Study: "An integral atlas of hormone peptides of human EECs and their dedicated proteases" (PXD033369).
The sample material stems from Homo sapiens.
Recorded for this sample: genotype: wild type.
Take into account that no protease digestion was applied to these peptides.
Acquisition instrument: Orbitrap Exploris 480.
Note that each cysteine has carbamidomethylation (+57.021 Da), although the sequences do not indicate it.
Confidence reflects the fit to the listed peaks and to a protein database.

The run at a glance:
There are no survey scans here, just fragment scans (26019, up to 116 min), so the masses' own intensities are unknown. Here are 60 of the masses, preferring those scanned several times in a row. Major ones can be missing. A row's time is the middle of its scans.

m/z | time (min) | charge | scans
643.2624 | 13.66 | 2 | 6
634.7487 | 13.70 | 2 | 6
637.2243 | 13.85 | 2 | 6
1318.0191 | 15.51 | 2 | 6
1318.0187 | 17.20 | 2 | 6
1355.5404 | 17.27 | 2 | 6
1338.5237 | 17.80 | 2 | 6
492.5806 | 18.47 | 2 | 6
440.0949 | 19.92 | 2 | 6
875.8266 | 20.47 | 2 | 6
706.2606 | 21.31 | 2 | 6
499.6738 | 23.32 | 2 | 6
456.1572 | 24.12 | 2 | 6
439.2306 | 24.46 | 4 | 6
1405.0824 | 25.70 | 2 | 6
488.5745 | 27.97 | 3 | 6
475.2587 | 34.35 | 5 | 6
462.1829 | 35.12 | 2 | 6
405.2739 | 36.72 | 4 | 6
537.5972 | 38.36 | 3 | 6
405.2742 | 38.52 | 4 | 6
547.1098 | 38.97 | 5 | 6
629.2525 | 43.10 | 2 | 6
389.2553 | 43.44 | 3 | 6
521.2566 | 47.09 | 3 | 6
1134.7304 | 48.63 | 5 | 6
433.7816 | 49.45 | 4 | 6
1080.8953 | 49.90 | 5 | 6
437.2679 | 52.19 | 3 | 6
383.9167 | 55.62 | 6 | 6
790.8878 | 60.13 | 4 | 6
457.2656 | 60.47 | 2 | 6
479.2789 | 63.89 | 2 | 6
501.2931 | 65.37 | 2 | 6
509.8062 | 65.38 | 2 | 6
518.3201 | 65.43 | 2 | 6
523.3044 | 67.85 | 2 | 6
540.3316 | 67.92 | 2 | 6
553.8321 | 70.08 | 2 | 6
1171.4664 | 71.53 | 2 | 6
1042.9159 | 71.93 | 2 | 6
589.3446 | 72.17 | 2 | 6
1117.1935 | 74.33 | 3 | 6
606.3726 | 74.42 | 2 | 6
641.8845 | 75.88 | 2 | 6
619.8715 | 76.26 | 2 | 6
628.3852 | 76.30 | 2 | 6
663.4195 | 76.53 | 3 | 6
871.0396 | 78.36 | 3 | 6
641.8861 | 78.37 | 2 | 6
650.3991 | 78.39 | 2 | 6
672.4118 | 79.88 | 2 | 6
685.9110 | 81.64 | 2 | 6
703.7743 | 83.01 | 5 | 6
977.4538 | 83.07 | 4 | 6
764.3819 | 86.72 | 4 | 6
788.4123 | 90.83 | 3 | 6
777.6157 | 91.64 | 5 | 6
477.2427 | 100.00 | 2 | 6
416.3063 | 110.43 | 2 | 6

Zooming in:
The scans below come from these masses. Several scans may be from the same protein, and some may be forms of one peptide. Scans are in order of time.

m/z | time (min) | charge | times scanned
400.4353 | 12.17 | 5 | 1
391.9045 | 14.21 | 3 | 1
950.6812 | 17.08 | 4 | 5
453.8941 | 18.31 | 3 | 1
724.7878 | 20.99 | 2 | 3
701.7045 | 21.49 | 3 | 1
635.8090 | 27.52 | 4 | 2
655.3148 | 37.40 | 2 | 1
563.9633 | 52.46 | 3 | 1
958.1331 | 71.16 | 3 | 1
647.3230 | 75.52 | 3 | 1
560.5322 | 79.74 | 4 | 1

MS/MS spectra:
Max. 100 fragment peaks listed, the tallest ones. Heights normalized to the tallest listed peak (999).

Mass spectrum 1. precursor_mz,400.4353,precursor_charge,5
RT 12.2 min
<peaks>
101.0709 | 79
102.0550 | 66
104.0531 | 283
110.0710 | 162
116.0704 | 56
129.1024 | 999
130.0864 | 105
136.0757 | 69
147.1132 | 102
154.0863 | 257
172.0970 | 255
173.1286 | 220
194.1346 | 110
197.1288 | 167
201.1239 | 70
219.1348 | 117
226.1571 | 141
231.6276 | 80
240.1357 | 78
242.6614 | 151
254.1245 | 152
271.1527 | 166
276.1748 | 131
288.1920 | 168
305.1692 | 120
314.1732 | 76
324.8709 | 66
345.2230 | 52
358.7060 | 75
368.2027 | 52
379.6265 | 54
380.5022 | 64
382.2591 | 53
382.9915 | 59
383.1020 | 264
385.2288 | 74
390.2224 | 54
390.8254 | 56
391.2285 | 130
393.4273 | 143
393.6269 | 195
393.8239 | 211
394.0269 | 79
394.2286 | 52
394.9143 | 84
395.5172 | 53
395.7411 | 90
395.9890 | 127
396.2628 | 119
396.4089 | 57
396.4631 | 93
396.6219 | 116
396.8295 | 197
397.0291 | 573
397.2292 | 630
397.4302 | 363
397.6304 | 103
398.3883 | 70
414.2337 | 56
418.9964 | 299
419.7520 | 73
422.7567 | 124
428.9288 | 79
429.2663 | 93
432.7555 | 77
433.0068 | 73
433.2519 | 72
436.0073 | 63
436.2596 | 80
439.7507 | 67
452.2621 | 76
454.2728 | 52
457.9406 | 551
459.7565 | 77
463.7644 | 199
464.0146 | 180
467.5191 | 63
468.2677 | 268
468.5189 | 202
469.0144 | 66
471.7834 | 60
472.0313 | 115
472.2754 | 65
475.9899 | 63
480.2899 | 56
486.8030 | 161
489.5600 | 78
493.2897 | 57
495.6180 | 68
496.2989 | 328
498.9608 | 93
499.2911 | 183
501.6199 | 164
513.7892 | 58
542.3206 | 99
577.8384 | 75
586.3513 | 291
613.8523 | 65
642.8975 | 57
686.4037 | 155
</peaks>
Peak assignments: {"y1+": 147.1132, "y6++": 358.7060, "y7++": 422.7567, "y8++": 486.8030, "y8+++": 324.8709, "y10++": 586.3513, "y10+++": 391.2285, "y11++": 642.8975, "y11+++": 428.9288, "y12++": 686.4037, "y12+++": 457.9406, "y13+++": 501.6199, "b2+": 271.1527, "b3+": 368.2027, "b4+": 496.2989, "b5++": 314.1732, "b7++": 414.2337, "b9++": 513.7892, "y1-H2O+": 129.1024, "y1-NH3+": 130.0864, "y9-NH3++": 542.3206, "y10-NH3++": 577.8384, "b2-NH3+": 254.1245, "b4-NH3++": 240.1357, "b5-H2O++": 305.1692, "prec-H2O^5": 396.8295, "prec-NH3^5": 397.0291, "internal RPK": 382.2591, "Q immonium": 101.0709, "M immonium": 104.0531, "prec-NH3^5 isotope": 397.2292, "prec-NH3^5 2nd isotope": 397.4302, "prec-NH3^5 3rd isotope": 397.6304, "y11+++ isotope": 429.2663}
Top candidate: NRPKMSLAQKKDRVAQK
How sure: very strong, 99%
Protein: Large ribosomal subunit protein uL18 (RPL5, P46777)

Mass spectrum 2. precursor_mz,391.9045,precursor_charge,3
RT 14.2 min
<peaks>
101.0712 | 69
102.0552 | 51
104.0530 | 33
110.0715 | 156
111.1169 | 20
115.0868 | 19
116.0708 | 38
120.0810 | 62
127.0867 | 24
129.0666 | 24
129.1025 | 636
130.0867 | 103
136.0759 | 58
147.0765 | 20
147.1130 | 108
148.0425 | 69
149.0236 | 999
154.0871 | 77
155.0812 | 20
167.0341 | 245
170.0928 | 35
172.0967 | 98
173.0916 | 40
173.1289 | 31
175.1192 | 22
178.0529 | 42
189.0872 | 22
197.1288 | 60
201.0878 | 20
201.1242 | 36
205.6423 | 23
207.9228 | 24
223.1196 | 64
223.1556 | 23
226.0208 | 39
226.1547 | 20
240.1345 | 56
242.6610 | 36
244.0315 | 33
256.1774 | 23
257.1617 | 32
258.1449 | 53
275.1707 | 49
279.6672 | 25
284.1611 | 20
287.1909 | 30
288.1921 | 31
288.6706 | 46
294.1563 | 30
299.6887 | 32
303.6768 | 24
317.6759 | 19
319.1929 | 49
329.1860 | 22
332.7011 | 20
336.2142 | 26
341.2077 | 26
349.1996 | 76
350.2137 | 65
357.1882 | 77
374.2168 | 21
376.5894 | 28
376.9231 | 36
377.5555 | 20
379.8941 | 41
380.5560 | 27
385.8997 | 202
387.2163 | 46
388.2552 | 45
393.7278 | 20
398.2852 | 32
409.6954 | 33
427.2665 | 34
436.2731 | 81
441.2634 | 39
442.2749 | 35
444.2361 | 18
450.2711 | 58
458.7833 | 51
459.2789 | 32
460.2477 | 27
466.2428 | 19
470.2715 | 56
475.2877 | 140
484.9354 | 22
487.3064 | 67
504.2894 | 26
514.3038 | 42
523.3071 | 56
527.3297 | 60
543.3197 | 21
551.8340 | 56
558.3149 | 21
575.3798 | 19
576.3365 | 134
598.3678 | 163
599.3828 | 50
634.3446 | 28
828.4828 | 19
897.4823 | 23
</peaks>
Peak assignments: {"y1+": 147.1130, "y2+": 275.1707, "y3+": 388.2552, "y4+": 475.2877, "y5+": 576.3365, "y5++": 288.6706, "y8++": 487.3064, "y9++": 551.8340, "b2+": 201.0878, "b3+": 357.1882, "b4+": 470.2715, "b5+": 598.3678, "b5++": 299.6887, "b6++": 350.2137, "b7++": 393.7278, "b8++": 450.2711, "b9++": 514.3038, "y1-H2O+": 129.1025, "y1-NH3+": 130.0867, "y2-H2O+": 257.1617, "y2-NH3+": 258.1449, "y5-H2O++": 279.6672, "y9-NH3++": 543.3197, "b3-H2O++": 170.0928, "b6-H2O++": 341.2077, "b8-H2O++": 441.2634, "a2+": 173.0916, "a4+": 442.2749, "prec-H2O+++": 385.8997, "internal RLK": 398.2852, "internal ERLK": 527.3297, "Q immonium": 101.0712, "E immonium": 102.0552}
Top candidate: AERLKTSLQK
How sure: very strong, 99%
Protein: Epidermal growth factor receptor kinase substrate 8-like protein 3 (EPS8L3, Q8TE67)

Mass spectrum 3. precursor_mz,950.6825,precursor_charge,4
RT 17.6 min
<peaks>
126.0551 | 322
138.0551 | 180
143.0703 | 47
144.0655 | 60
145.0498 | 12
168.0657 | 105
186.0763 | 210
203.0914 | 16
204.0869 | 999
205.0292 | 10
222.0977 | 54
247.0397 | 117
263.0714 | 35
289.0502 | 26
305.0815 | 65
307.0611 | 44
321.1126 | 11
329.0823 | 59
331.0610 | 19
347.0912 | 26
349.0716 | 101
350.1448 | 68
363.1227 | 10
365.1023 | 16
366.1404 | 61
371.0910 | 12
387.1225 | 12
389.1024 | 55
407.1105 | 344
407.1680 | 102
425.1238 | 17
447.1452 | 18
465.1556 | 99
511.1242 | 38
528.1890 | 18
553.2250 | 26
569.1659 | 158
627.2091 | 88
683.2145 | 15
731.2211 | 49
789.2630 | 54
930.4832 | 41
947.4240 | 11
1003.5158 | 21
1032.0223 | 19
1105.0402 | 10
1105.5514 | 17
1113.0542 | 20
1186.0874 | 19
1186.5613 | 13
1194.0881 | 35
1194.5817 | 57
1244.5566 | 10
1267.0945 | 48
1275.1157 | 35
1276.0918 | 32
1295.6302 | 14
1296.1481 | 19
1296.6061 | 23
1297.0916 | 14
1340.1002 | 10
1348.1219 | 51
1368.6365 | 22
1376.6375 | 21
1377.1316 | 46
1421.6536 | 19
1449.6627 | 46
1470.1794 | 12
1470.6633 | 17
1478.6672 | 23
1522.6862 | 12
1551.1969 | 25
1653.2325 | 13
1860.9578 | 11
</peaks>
Peak assignments: no assignments
Top candidate: unidentified

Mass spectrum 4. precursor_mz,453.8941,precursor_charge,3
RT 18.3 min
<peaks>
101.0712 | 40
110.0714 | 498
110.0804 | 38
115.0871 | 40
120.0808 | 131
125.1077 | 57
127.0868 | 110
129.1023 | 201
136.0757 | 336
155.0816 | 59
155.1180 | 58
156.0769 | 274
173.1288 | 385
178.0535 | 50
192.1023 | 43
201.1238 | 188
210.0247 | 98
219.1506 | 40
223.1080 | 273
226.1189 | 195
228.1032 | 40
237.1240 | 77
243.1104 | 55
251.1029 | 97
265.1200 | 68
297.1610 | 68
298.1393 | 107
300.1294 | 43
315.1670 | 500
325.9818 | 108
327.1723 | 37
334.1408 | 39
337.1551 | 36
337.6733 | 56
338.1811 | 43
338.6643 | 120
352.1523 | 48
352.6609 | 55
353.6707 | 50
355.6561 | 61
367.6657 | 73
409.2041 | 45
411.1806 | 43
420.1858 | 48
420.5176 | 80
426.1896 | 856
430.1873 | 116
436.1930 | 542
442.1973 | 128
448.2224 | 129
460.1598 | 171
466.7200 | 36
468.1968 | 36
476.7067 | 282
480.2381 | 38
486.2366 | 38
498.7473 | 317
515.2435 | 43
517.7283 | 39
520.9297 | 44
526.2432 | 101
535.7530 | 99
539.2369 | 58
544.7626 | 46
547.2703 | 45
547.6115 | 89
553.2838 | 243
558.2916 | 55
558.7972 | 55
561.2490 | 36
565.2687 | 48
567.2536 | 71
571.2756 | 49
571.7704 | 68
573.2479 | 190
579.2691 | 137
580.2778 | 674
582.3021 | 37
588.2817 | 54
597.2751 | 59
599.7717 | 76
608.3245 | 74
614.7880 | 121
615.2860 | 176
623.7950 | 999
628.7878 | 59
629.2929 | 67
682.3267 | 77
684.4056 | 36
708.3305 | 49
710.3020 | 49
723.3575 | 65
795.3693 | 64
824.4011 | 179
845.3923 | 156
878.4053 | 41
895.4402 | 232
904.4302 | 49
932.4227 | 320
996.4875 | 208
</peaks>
Peak assignments: {"y3+": 315.1670, "y5+": 608.3245, "y6+": 723.3575, "y7+": 824.4011, "y8+": 895.4402, "y8++": 448.2224, "y9+": 996.4875, "y9++": 498.7473, "y10++": 580.2778, "y11++": 623.7950, "b2+": 201.1238, "y3-NH3+": 298.1393, "y6-NH3++": 353.6707, "y8-NH3+": 878.4053, "y10-H2O++": 571.2756, "y10-NH3++": 571.7704, "y11-H2O++": 614.7880, "y11-NH3++": 615.2860, "a2+": 173.1288, "internal SY-CO": 223.1080, "internal PQ": 226.1189, "internal YT-CO": 237.1240, "internal SY": 251.1029, "internal YT": 265.1200, "internal SYT-H2O": 334.1408, "internal SYT": 352.1523, "Q immonium": 101.0712, "H immonium": 110.0714, "Y immonium": 136.0757}
Top candidate: LSYTATDRHPQA
How sure: very strong, 99%
Protein: Fatty acid synthase (FASN, P49327)

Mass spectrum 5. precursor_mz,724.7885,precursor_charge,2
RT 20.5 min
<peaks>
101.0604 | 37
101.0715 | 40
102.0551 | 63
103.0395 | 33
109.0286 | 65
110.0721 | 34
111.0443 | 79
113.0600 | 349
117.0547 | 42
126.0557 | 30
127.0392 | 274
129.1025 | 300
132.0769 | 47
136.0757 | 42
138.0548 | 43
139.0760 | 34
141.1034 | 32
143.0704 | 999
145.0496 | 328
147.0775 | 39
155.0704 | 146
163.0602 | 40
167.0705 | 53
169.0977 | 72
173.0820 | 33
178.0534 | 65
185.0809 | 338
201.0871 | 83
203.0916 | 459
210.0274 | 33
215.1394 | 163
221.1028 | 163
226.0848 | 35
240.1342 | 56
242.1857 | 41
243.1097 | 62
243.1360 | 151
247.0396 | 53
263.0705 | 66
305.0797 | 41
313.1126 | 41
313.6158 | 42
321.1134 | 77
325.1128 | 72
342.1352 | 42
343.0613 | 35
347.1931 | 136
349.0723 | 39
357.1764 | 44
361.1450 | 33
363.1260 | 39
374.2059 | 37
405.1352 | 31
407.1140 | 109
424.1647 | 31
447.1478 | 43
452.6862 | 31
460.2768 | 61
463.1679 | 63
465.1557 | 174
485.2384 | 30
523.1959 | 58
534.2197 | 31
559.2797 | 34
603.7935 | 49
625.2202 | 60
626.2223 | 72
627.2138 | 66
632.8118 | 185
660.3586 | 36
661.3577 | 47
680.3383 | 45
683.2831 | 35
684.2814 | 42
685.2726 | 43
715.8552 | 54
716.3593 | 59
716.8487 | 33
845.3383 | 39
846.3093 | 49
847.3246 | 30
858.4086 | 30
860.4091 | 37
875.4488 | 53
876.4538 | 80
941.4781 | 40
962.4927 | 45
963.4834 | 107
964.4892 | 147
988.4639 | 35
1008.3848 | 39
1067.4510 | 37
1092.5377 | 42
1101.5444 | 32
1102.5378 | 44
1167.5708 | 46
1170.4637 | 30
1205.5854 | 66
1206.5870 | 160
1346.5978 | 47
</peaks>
Peak assignments: no assignments
Top candidate: unassigned
A peptide near this m/z would explain some peaks: LENQSSQAELKEA/2 at m/z 723.86, with b2+ 243.1360, y3+ 347.1931, b3+ 357.1764, y4+ 460.2768, b4+ 485.2384, y6+ 660.3586, y8+ 875.4488

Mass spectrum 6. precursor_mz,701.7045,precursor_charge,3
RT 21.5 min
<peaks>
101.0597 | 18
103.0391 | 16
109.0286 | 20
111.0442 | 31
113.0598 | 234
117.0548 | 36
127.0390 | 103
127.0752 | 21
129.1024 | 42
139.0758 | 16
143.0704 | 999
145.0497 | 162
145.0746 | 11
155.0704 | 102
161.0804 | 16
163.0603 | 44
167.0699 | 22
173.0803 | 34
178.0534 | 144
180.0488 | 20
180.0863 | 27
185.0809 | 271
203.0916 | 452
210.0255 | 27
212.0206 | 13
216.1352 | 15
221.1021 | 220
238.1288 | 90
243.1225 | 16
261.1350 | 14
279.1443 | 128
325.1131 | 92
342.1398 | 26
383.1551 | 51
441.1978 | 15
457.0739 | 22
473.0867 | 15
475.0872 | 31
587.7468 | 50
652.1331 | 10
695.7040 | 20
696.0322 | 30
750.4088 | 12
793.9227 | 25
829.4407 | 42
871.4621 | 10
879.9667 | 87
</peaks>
Peak assignments: {"y13++": 750.4088, "y14++": 793.9227, "y15++": 829.4407, "y16++": 879.9667, "y16-NH3++": 871.4621, "prec-H2O+++": 695.7040, "prec-NH3+++": 696.0322}
Top candidate: [Acetyl]-SSKTASTNNIAQARRTVQQ
How sure: weak, 60%
Protein: Guanine nucleotide-binding protein G(I)/G(S)/G(O) subunit gamma-12 (GNG12, Q9UBI6), if the peptide is right

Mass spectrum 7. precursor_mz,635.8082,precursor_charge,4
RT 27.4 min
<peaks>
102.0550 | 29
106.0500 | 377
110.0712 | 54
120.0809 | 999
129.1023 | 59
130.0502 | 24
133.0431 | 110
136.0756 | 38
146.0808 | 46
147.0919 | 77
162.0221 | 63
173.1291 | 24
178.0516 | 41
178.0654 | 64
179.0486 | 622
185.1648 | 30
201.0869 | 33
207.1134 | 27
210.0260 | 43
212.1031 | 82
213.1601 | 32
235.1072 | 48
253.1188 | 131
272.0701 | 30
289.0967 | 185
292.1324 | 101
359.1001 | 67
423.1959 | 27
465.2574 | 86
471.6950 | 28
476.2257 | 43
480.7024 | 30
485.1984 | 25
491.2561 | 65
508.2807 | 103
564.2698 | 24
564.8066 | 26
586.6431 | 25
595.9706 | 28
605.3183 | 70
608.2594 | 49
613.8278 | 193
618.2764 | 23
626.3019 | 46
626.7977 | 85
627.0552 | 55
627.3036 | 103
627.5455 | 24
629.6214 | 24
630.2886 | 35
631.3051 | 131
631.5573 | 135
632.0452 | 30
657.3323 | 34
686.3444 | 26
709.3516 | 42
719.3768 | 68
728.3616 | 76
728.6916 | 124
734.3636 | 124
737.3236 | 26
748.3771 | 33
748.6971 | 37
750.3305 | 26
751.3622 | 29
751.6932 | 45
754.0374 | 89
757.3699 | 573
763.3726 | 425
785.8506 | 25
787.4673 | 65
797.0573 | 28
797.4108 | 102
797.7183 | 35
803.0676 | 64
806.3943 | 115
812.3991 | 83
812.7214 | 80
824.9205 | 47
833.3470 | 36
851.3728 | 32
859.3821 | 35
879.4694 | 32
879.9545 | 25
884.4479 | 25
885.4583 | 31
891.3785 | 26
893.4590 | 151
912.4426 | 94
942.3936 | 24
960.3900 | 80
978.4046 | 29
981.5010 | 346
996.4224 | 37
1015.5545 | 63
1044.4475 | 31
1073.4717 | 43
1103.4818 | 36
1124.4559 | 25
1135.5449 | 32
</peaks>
Peak assignments: {"y1+": 106.0500, "y2+": 253.1188, "y11+": 1103.4818, "b4+": 465.2574, "b7+": 787.4673, "b9+": 1015.5545, "b9++": 508.2807, "b11++": 613.8278, "b13++": 719.3768, "b15++": 824.9205, "b16++": 893.4590, "b16+++": 595.9706, "b18+++": 657.3323, "b19+++": 686.3444, "b21+++": 734.3636, "b22+++": 763.3726, "b23+++": 812.3991, "y2-H2O+": 235.1072, "b11-NH3++": 605.3183, "b16-H2O++": 884.4479, "b22-H2O++": 1135.5449, "prec-H2O++++": 631.3051, "prec-NH3++++": 631.5573, "internal PN": 212.1031, "internal GSF": 292.1324, "H immonium": 110.0712, "F immonium": 120.0809}
Top candidate: RPPNPPKPMPNPNPNHPSSSGSFS
How sure: very strong, 99%
Protein: CD99 antigen (CD99, P14209)

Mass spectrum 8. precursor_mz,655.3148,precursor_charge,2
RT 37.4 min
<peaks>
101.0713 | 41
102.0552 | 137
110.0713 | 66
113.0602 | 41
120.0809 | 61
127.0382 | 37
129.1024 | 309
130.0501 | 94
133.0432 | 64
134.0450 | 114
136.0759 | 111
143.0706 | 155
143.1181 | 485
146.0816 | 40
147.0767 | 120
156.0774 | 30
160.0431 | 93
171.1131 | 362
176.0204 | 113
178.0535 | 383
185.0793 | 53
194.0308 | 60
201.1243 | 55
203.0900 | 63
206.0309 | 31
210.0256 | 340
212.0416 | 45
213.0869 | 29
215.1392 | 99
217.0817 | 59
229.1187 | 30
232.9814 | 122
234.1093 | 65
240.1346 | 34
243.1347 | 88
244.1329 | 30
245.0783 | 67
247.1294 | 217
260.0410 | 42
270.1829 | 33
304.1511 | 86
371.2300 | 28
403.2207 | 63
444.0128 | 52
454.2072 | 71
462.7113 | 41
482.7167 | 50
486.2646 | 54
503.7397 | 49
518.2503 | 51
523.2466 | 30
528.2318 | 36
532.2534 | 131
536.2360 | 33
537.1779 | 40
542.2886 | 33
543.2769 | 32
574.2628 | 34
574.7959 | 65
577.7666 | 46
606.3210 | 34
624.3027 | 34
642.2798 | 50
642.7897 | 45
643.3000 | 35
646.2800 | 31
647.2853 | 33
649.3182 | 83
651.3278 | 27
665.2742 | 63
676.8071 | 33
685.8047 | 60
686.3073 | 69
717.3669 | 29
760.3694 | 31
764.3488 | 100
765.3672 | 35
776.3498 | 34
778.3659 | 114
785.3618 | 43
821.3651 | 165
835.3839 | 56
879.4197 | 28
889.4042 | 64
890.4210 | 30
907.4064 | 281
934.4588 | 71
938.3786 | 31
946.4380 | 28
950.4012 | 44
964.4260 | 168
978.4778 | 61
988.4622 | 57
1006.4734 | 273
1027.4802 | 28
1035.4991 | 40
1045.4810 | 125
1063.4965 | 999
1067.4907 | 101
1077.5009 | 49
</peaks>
Peak assignments: {"y1+": 134.0450, "y2+": 247.1294, "y3+": 304.1511, "y4+": 403.2207, "y9+": 1067.4907, "b2+": 243.1347, "b3+": 371.2300, "b5+": 649.3182, "b6+": 778.3659, "b7+": 907.4064, "b7++": 454.2072, "b8+": 1006.4734, "b8++": 503.7397, "b9+": 1063.4965, "y2-H2O+": 229.1187, "y6-H2O+": 643.3000, "b7-H2O+": 889.4042, "b8-H2O+": 988.4622, "b9-H2O+": 1045.4810, "b9-H2O++": 523.2466, "a2+": 215.1392, "a8+": 978.4778, "a9+": 1035.4991, "internal VGI": 270.1829, "internal EKDY": 536.2360, "E immonium": 102.0552, "Y immonium": 136.0759}
Top candidate: LEKDYEEVGID
How sure: very strong, 99%
Protein: Tubulin alpha-4A chain (TUBA4A, P68366)

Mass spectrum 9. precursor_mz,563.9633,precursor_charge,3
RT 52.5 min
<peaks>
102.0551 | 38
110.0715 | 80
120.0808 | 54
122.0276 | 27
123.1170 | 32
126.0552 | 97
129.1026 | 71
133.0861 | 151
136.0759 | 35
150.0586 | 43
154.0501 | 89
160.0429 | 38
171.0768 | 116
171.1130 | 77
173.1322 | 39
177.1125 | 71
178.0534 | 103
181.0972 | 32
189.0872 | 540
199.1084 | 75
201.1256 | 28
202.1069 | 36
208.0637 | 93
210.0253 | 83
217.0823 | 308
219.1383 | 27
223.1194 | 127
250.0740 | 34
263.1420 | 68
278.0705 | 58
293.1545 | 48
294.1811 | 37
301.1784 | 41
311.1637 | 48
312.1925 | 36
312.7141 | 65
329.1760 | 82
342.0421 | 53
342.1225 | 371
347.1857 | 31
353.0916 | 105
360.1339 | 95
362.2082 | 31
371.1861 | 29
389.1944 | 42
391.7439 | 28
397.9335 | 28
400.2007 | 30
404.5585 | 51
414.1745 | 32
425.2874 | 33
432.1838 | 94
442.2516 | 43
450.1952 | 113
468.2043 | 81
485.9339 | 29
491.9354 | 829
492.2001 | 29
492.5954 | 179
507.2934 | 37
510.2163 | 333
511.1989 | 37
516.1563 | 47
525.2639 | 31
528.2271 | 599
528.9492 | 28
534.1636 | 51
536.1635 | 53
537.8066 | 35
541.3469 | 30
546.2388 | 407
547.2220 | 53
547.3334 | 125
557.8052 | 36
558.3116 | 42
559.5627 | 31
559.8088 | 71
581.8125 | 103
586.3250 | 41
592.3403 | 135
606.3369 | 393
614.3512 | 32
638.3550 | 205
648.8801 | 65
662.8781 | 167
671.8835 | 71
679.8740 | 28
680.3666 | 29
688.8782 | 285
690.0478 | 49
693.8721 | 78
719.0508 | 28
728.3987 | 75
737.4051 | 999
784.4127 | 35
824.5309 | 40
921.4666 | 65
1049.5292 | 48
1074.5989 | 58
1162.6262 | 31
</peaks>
Peak assignments: {"y1+": 150.0586, "y2+": 263.1420, "y3+": 400.2007, "y6+": 784.4127, "y7+": 921.4666, "y8+": 1049.5292, "y8++": 525.2639, "y9+": 1162.6262, "y9++": 581.8125, "y10++": 638.3550, "y11++": 688.8782, "y12++": 737.4051, "y12+++": 491.9354, "b2+": 217.0823, "y11-H2O++": 679.8740, "y11-NH3++": 680.3666, "y12-H2O++": 728.3987, "a2+": 189.0872, "internal PTL-H2O": 294.1811, "internal PTL": 312.1925, "E immonium": 102.0551, "H immonium": 110.0715}
Top candidate: SEPTLLQHRVEHLM
How sure: very strong, 99%
Protein: Epidermal growth factor receptor kinase substrate 8-like protein 3 (EPS8L3, Q8TE67)

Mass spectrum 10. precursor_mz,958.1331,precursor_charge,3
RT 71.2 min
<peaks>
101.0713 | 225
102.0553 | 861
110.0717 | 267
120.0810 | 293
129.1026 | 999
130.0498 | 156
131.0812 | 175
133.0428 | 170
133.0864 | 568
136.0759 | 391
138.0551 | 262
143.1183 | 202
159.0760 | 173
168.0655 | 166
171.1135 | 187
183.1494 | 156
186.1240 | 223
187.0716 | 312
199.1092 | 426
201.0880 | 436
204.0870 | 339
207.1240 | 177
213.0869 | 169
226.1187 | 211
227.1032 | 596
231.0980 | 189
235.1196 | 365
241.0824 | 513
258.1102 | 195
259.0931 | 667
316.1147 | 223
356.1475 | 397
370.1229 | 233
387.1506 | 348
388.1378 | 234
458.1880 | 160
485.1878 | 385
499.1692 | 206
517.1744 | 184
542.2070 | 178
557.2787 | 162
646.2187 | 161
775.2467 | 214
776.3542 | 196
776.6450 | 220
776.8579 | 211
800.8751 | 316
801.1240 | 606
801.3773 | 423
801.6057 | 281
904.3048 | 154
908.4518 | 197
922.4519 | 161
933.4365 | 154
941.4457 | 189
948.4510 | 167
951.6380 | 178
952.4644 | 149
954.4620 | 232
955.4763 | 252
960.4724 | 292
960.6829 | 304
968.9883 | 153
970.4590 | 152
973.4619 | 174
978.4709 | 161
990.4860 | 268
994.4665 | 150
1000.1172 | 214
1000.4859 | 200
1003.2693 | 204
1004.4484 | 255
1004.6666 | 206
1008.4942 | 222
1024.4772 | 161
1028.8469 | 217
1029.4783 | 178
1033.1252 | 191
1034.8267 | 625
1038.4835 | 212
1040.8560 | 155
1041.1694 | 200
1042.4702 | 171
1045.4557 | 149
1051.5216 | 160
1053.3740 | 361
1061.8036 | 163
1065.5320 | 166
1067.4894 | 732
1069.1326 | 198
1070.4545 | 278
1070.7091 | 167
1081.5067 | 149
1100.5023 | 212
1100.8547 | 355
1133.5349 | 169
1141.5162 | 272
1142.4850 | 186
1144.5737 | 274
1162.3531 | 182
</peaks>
Peak assignments: no assignments
Top candidate: none found

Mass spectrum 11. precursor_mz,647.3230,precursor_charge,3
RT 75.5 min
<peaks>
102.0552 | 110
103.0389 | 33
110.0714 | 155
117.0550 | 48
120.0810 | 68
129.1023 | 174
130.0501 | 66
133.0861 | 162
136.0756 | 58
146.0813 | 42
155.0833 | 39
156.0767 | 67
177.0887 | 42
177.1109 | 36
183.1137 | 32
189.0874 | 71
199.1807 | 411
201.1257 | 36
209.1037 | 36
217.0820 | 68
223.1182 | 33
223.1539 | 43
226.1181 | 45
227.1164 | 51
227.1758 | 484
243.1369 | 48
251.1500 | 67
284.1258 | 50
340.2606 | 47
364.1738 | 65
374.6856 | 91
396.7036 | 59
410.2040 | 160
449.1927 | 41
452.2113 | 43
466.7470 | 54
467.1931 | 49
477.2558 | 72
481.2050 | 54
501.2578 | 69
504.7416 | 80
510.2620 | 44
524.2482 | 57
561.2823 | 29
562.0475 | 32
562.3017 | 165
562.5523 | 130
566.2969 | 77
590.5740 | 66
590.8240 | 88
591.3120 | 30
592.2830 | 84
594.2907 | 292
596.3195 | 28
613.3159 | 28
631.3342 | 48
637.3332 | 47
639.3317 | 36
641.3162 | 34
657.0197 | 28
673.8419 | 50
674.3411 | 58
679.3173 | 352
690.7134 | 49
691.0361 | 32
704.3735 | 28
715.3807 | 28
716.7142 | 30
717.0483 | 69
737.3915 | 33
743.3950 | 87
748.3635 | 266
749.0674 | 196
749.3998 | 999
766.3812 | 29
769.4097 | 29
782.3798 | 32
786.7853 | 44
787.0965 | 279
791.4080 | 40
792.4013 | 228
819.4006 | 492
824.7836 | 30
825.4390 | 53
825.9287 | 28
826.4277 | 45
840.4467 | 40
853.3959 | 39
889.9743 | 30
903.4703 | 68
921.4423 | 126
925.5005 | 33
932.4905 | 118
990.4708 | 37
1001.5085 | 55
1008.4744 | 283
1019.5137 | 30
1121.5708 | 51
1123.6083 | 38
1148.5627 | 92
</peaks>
Peak assignments: {"y1+": 156.0767, "y2+": 227.1164, "y3+": 364.1738, "y4+": 477.2558, "y5+": 592.2830, "y6+": 679.3173, "y7+": 792.4013, "y7++": 396.7036, "y8+": 921.4423, "y9+": 1008.4744, "y9++": 504.7416, "y10+": 1121.5708, "y10++": 561.2823, "y13++": 673.8419, "b2+": 251.1500, "b4+": 481.2050, "b5+": 594.2907, "b7+": 748.3635, "b7++": 374.6856, "b8+": 819.4006, "b8++": 410.2040, "b9+": 932.4905, "b9++": 466.7470, "b10+": 1019.5137, "b10++": 510.2620, "b11+": 1148.5627, "y2-H2O+": 209.1037, "y9-H2O+": 990.4708, "b10-H2O+": 1001.5085, "b10-H2O++": 501.2578, "a2+": 223.1539, "a5+": 566.2969, "a8+": 791.4080, "prec-H2O+++": 641.3162, "internal PG": 155.0833, "internal LS-H2O": 183.1137, "internal SE-CO": 189.0874, "internal LS": 201.1257, "internal SE": 217.0820, "internal PGA": 226.1181, "E immonium": 102.0552, "H immonium": 110.0714, "y13++ isotope": 674.3411}
Top candidate: HLDDLPGALSELSDLHAH
How sure: very strong, 99%
Protein: Hemoglobin subunit alpha (HBA, P01966, Bos taurus) (or a close relative), a common contaminant

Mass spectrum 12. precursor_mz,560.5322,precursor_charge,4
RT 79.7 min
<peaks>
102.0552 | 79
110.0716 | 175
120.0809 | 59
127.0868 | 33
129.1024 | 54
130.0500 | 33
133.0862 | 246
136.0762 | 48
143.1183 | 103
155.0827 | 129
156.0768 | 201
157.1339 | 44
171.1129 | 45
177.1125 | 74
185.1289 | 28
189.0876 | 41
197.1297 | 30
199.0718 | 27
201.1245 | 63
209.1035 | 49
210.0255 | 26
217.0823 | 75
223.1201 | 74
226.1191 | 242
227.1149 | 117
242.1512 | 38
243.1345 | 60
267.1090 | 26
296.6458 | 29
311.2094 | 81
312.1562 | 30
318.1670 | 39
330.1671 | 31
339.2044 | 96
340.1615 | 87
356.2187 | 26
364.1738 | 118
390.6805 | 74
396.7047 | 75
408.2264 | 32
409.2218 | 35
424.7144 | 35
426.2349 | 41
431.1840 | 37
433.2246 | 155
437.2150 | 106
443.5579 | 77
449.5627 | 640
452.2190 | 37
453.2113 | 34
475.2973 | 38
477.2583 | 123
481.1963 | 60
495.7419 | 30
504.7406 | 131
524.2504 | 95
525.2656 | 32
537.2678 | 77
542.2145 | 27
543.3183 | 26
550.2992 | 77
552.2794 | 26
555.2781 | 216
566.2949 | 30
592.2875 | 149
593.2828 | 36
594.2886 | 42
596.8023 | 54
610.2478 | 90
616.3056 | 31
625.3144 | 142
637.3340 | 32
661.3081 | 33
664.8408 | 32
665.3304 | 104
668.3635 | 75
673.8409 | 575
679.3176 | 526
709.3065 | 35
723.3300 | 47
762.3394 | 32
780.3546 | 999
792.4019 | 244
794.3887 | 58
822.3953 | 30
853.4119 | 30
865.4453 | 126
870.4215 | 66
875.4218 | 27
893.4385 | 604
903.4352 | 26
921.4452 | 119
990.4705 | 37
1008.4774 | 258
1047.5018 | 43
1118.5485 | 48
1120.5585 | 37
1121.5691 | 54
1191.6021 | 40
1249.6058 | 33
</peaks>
Compared with scan 11, the neutral mass is about 299.15 Da heavier. Recurring here: that scan's y6+, y7+, y7++, y8+, y9+, y9++, y10+ and y13++. Moved by the same mass: scan 11's b2+ to 550.2992 (b5+ here), b4+ to 780.3546 (b7+ here), b5+ to 893.4385 (b8+ here), b8+ to 1118.5485 (b11+ here).
Peak assignments: {"y1+": 156.0768, "y2+": 227.1149, "y3+": 364.1738, "y4+": 477.2583, "y5+": 592.2875, "y5++": 296.6458, "y6+": 679.3176, "y6++": 340.1615, "y7+": 792.4019, "y7++": 396.7047, "y8+": 921.4452, "y9+": 1008.4774, "y9++": 504.7406, "y10+": 1121.5691, "y11++": 596.8023, "y12++": 625.3144, "y13++": 673.8409, "y13+++": 449.5627, "b2+": 171.1129, "b4+": 437.2150, "b5+": 550.2992, "b6+": 665.3304, "b7+": 780.3546, "b7++": 390.6805, "b8+": 893.4385, "b11+": 1118.5485, "y2-H2O+": 209.1035, "y6-H2O+": 661.3081, "y8-H2O+": 903.4352, "y8-H2O++": 452.2190, "y10-H2O++": 552.2794, "y12-H2O++": 616.3056, "y13-H2O++": 664.8408, "b7-H2O+": 762.3394, "b8-H2O+": 875.4218, "a2+": 143.1183, "a4+": 409.2218, "a6+": 637.3340, "a8+": 865.4453, "internal PG-CO": 127.0868, "internal PG": 155.0827, "internal AL-CO": 157.1339, "internal AL": 185.1289, "internal SE-CO": 189.0876, "internal SE-H2O": 199.0718, "internal LS": 201.1245, "internal SE": 217.0823, "internal PGA": 226.1191, "internal GAL": 242.1512, "internal EL": 243.1345, "internal EH": 267.1090, "internal LSE-H2O": 312.1562, "internal LSE": 330.1671, "internal LPGA": 339.2044, "internal PGALS": 426.2349, "internal SDLH": 453.2113, "internal PGALSE": 555.2781, "E immonium": 102.0552, "H immonium": 110.0716}
Top candidate: AVEHLDDLPGALSELSDLHAH
How sure: very strong, 99%
Protein: Hemoglobin subunit alpha (HBA, P01966, Bos taurus) (or a close relative), a common contaminant

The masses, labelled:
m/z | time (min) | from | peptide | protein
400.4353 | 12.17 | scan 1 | NRPKMSLAQKKDRVAQK | RPL5
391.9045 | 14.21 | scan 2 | AERLKTSLQK | EPS8L3
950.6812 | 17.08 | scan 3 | unlabelled | -
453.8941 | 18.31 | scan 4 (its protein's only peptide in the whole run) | LSYTATDRHPQA | FASN (rests on one peptide)
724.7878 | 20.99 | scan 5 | unlabelled | -
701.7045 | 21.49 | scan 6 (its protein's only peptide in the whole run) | [Acetyl]-SSKTASTNNIAQARRTVQQ (uncertain) | GNG12, if the peptide is right (rests on one peptide)
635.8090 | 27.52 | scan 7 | RPPNPPKPMPNPNPNHPSSSGSFS | CD99
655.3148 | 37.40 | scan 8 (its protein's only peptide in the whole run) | LEKDYEEVGID | TUBA4A (rests on one peptide)
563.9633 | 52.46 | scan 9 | SEPTLLQHRVEHLM | EPS8L3
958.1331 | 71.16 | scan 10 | unlabelled | -
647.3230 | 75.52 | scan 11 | HLDDLPGALSELSDLHAH | HBA of Bos taurus (or a close relative), a contaminant
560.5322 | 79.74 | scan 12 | AVEHLDDLPGALSELSDLHAH | HBA of Bos taurus (or a close relative), a contaminant

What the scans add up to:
- Scans 2 and 9: 2 peptides of Epidermal growth factor receptor kinase substrate 8-like protein 3 (EPS8L3, Q8TE67). These scans cover residues 22-35 and 136-145 of its 593 residues.
- Scans 11 and 12: 2 peptides of Hemoglobin subunit alpha (HBA, P01966, Bos taurus), a common contaminant. These scans cover residues 70-90 of its 142 residues.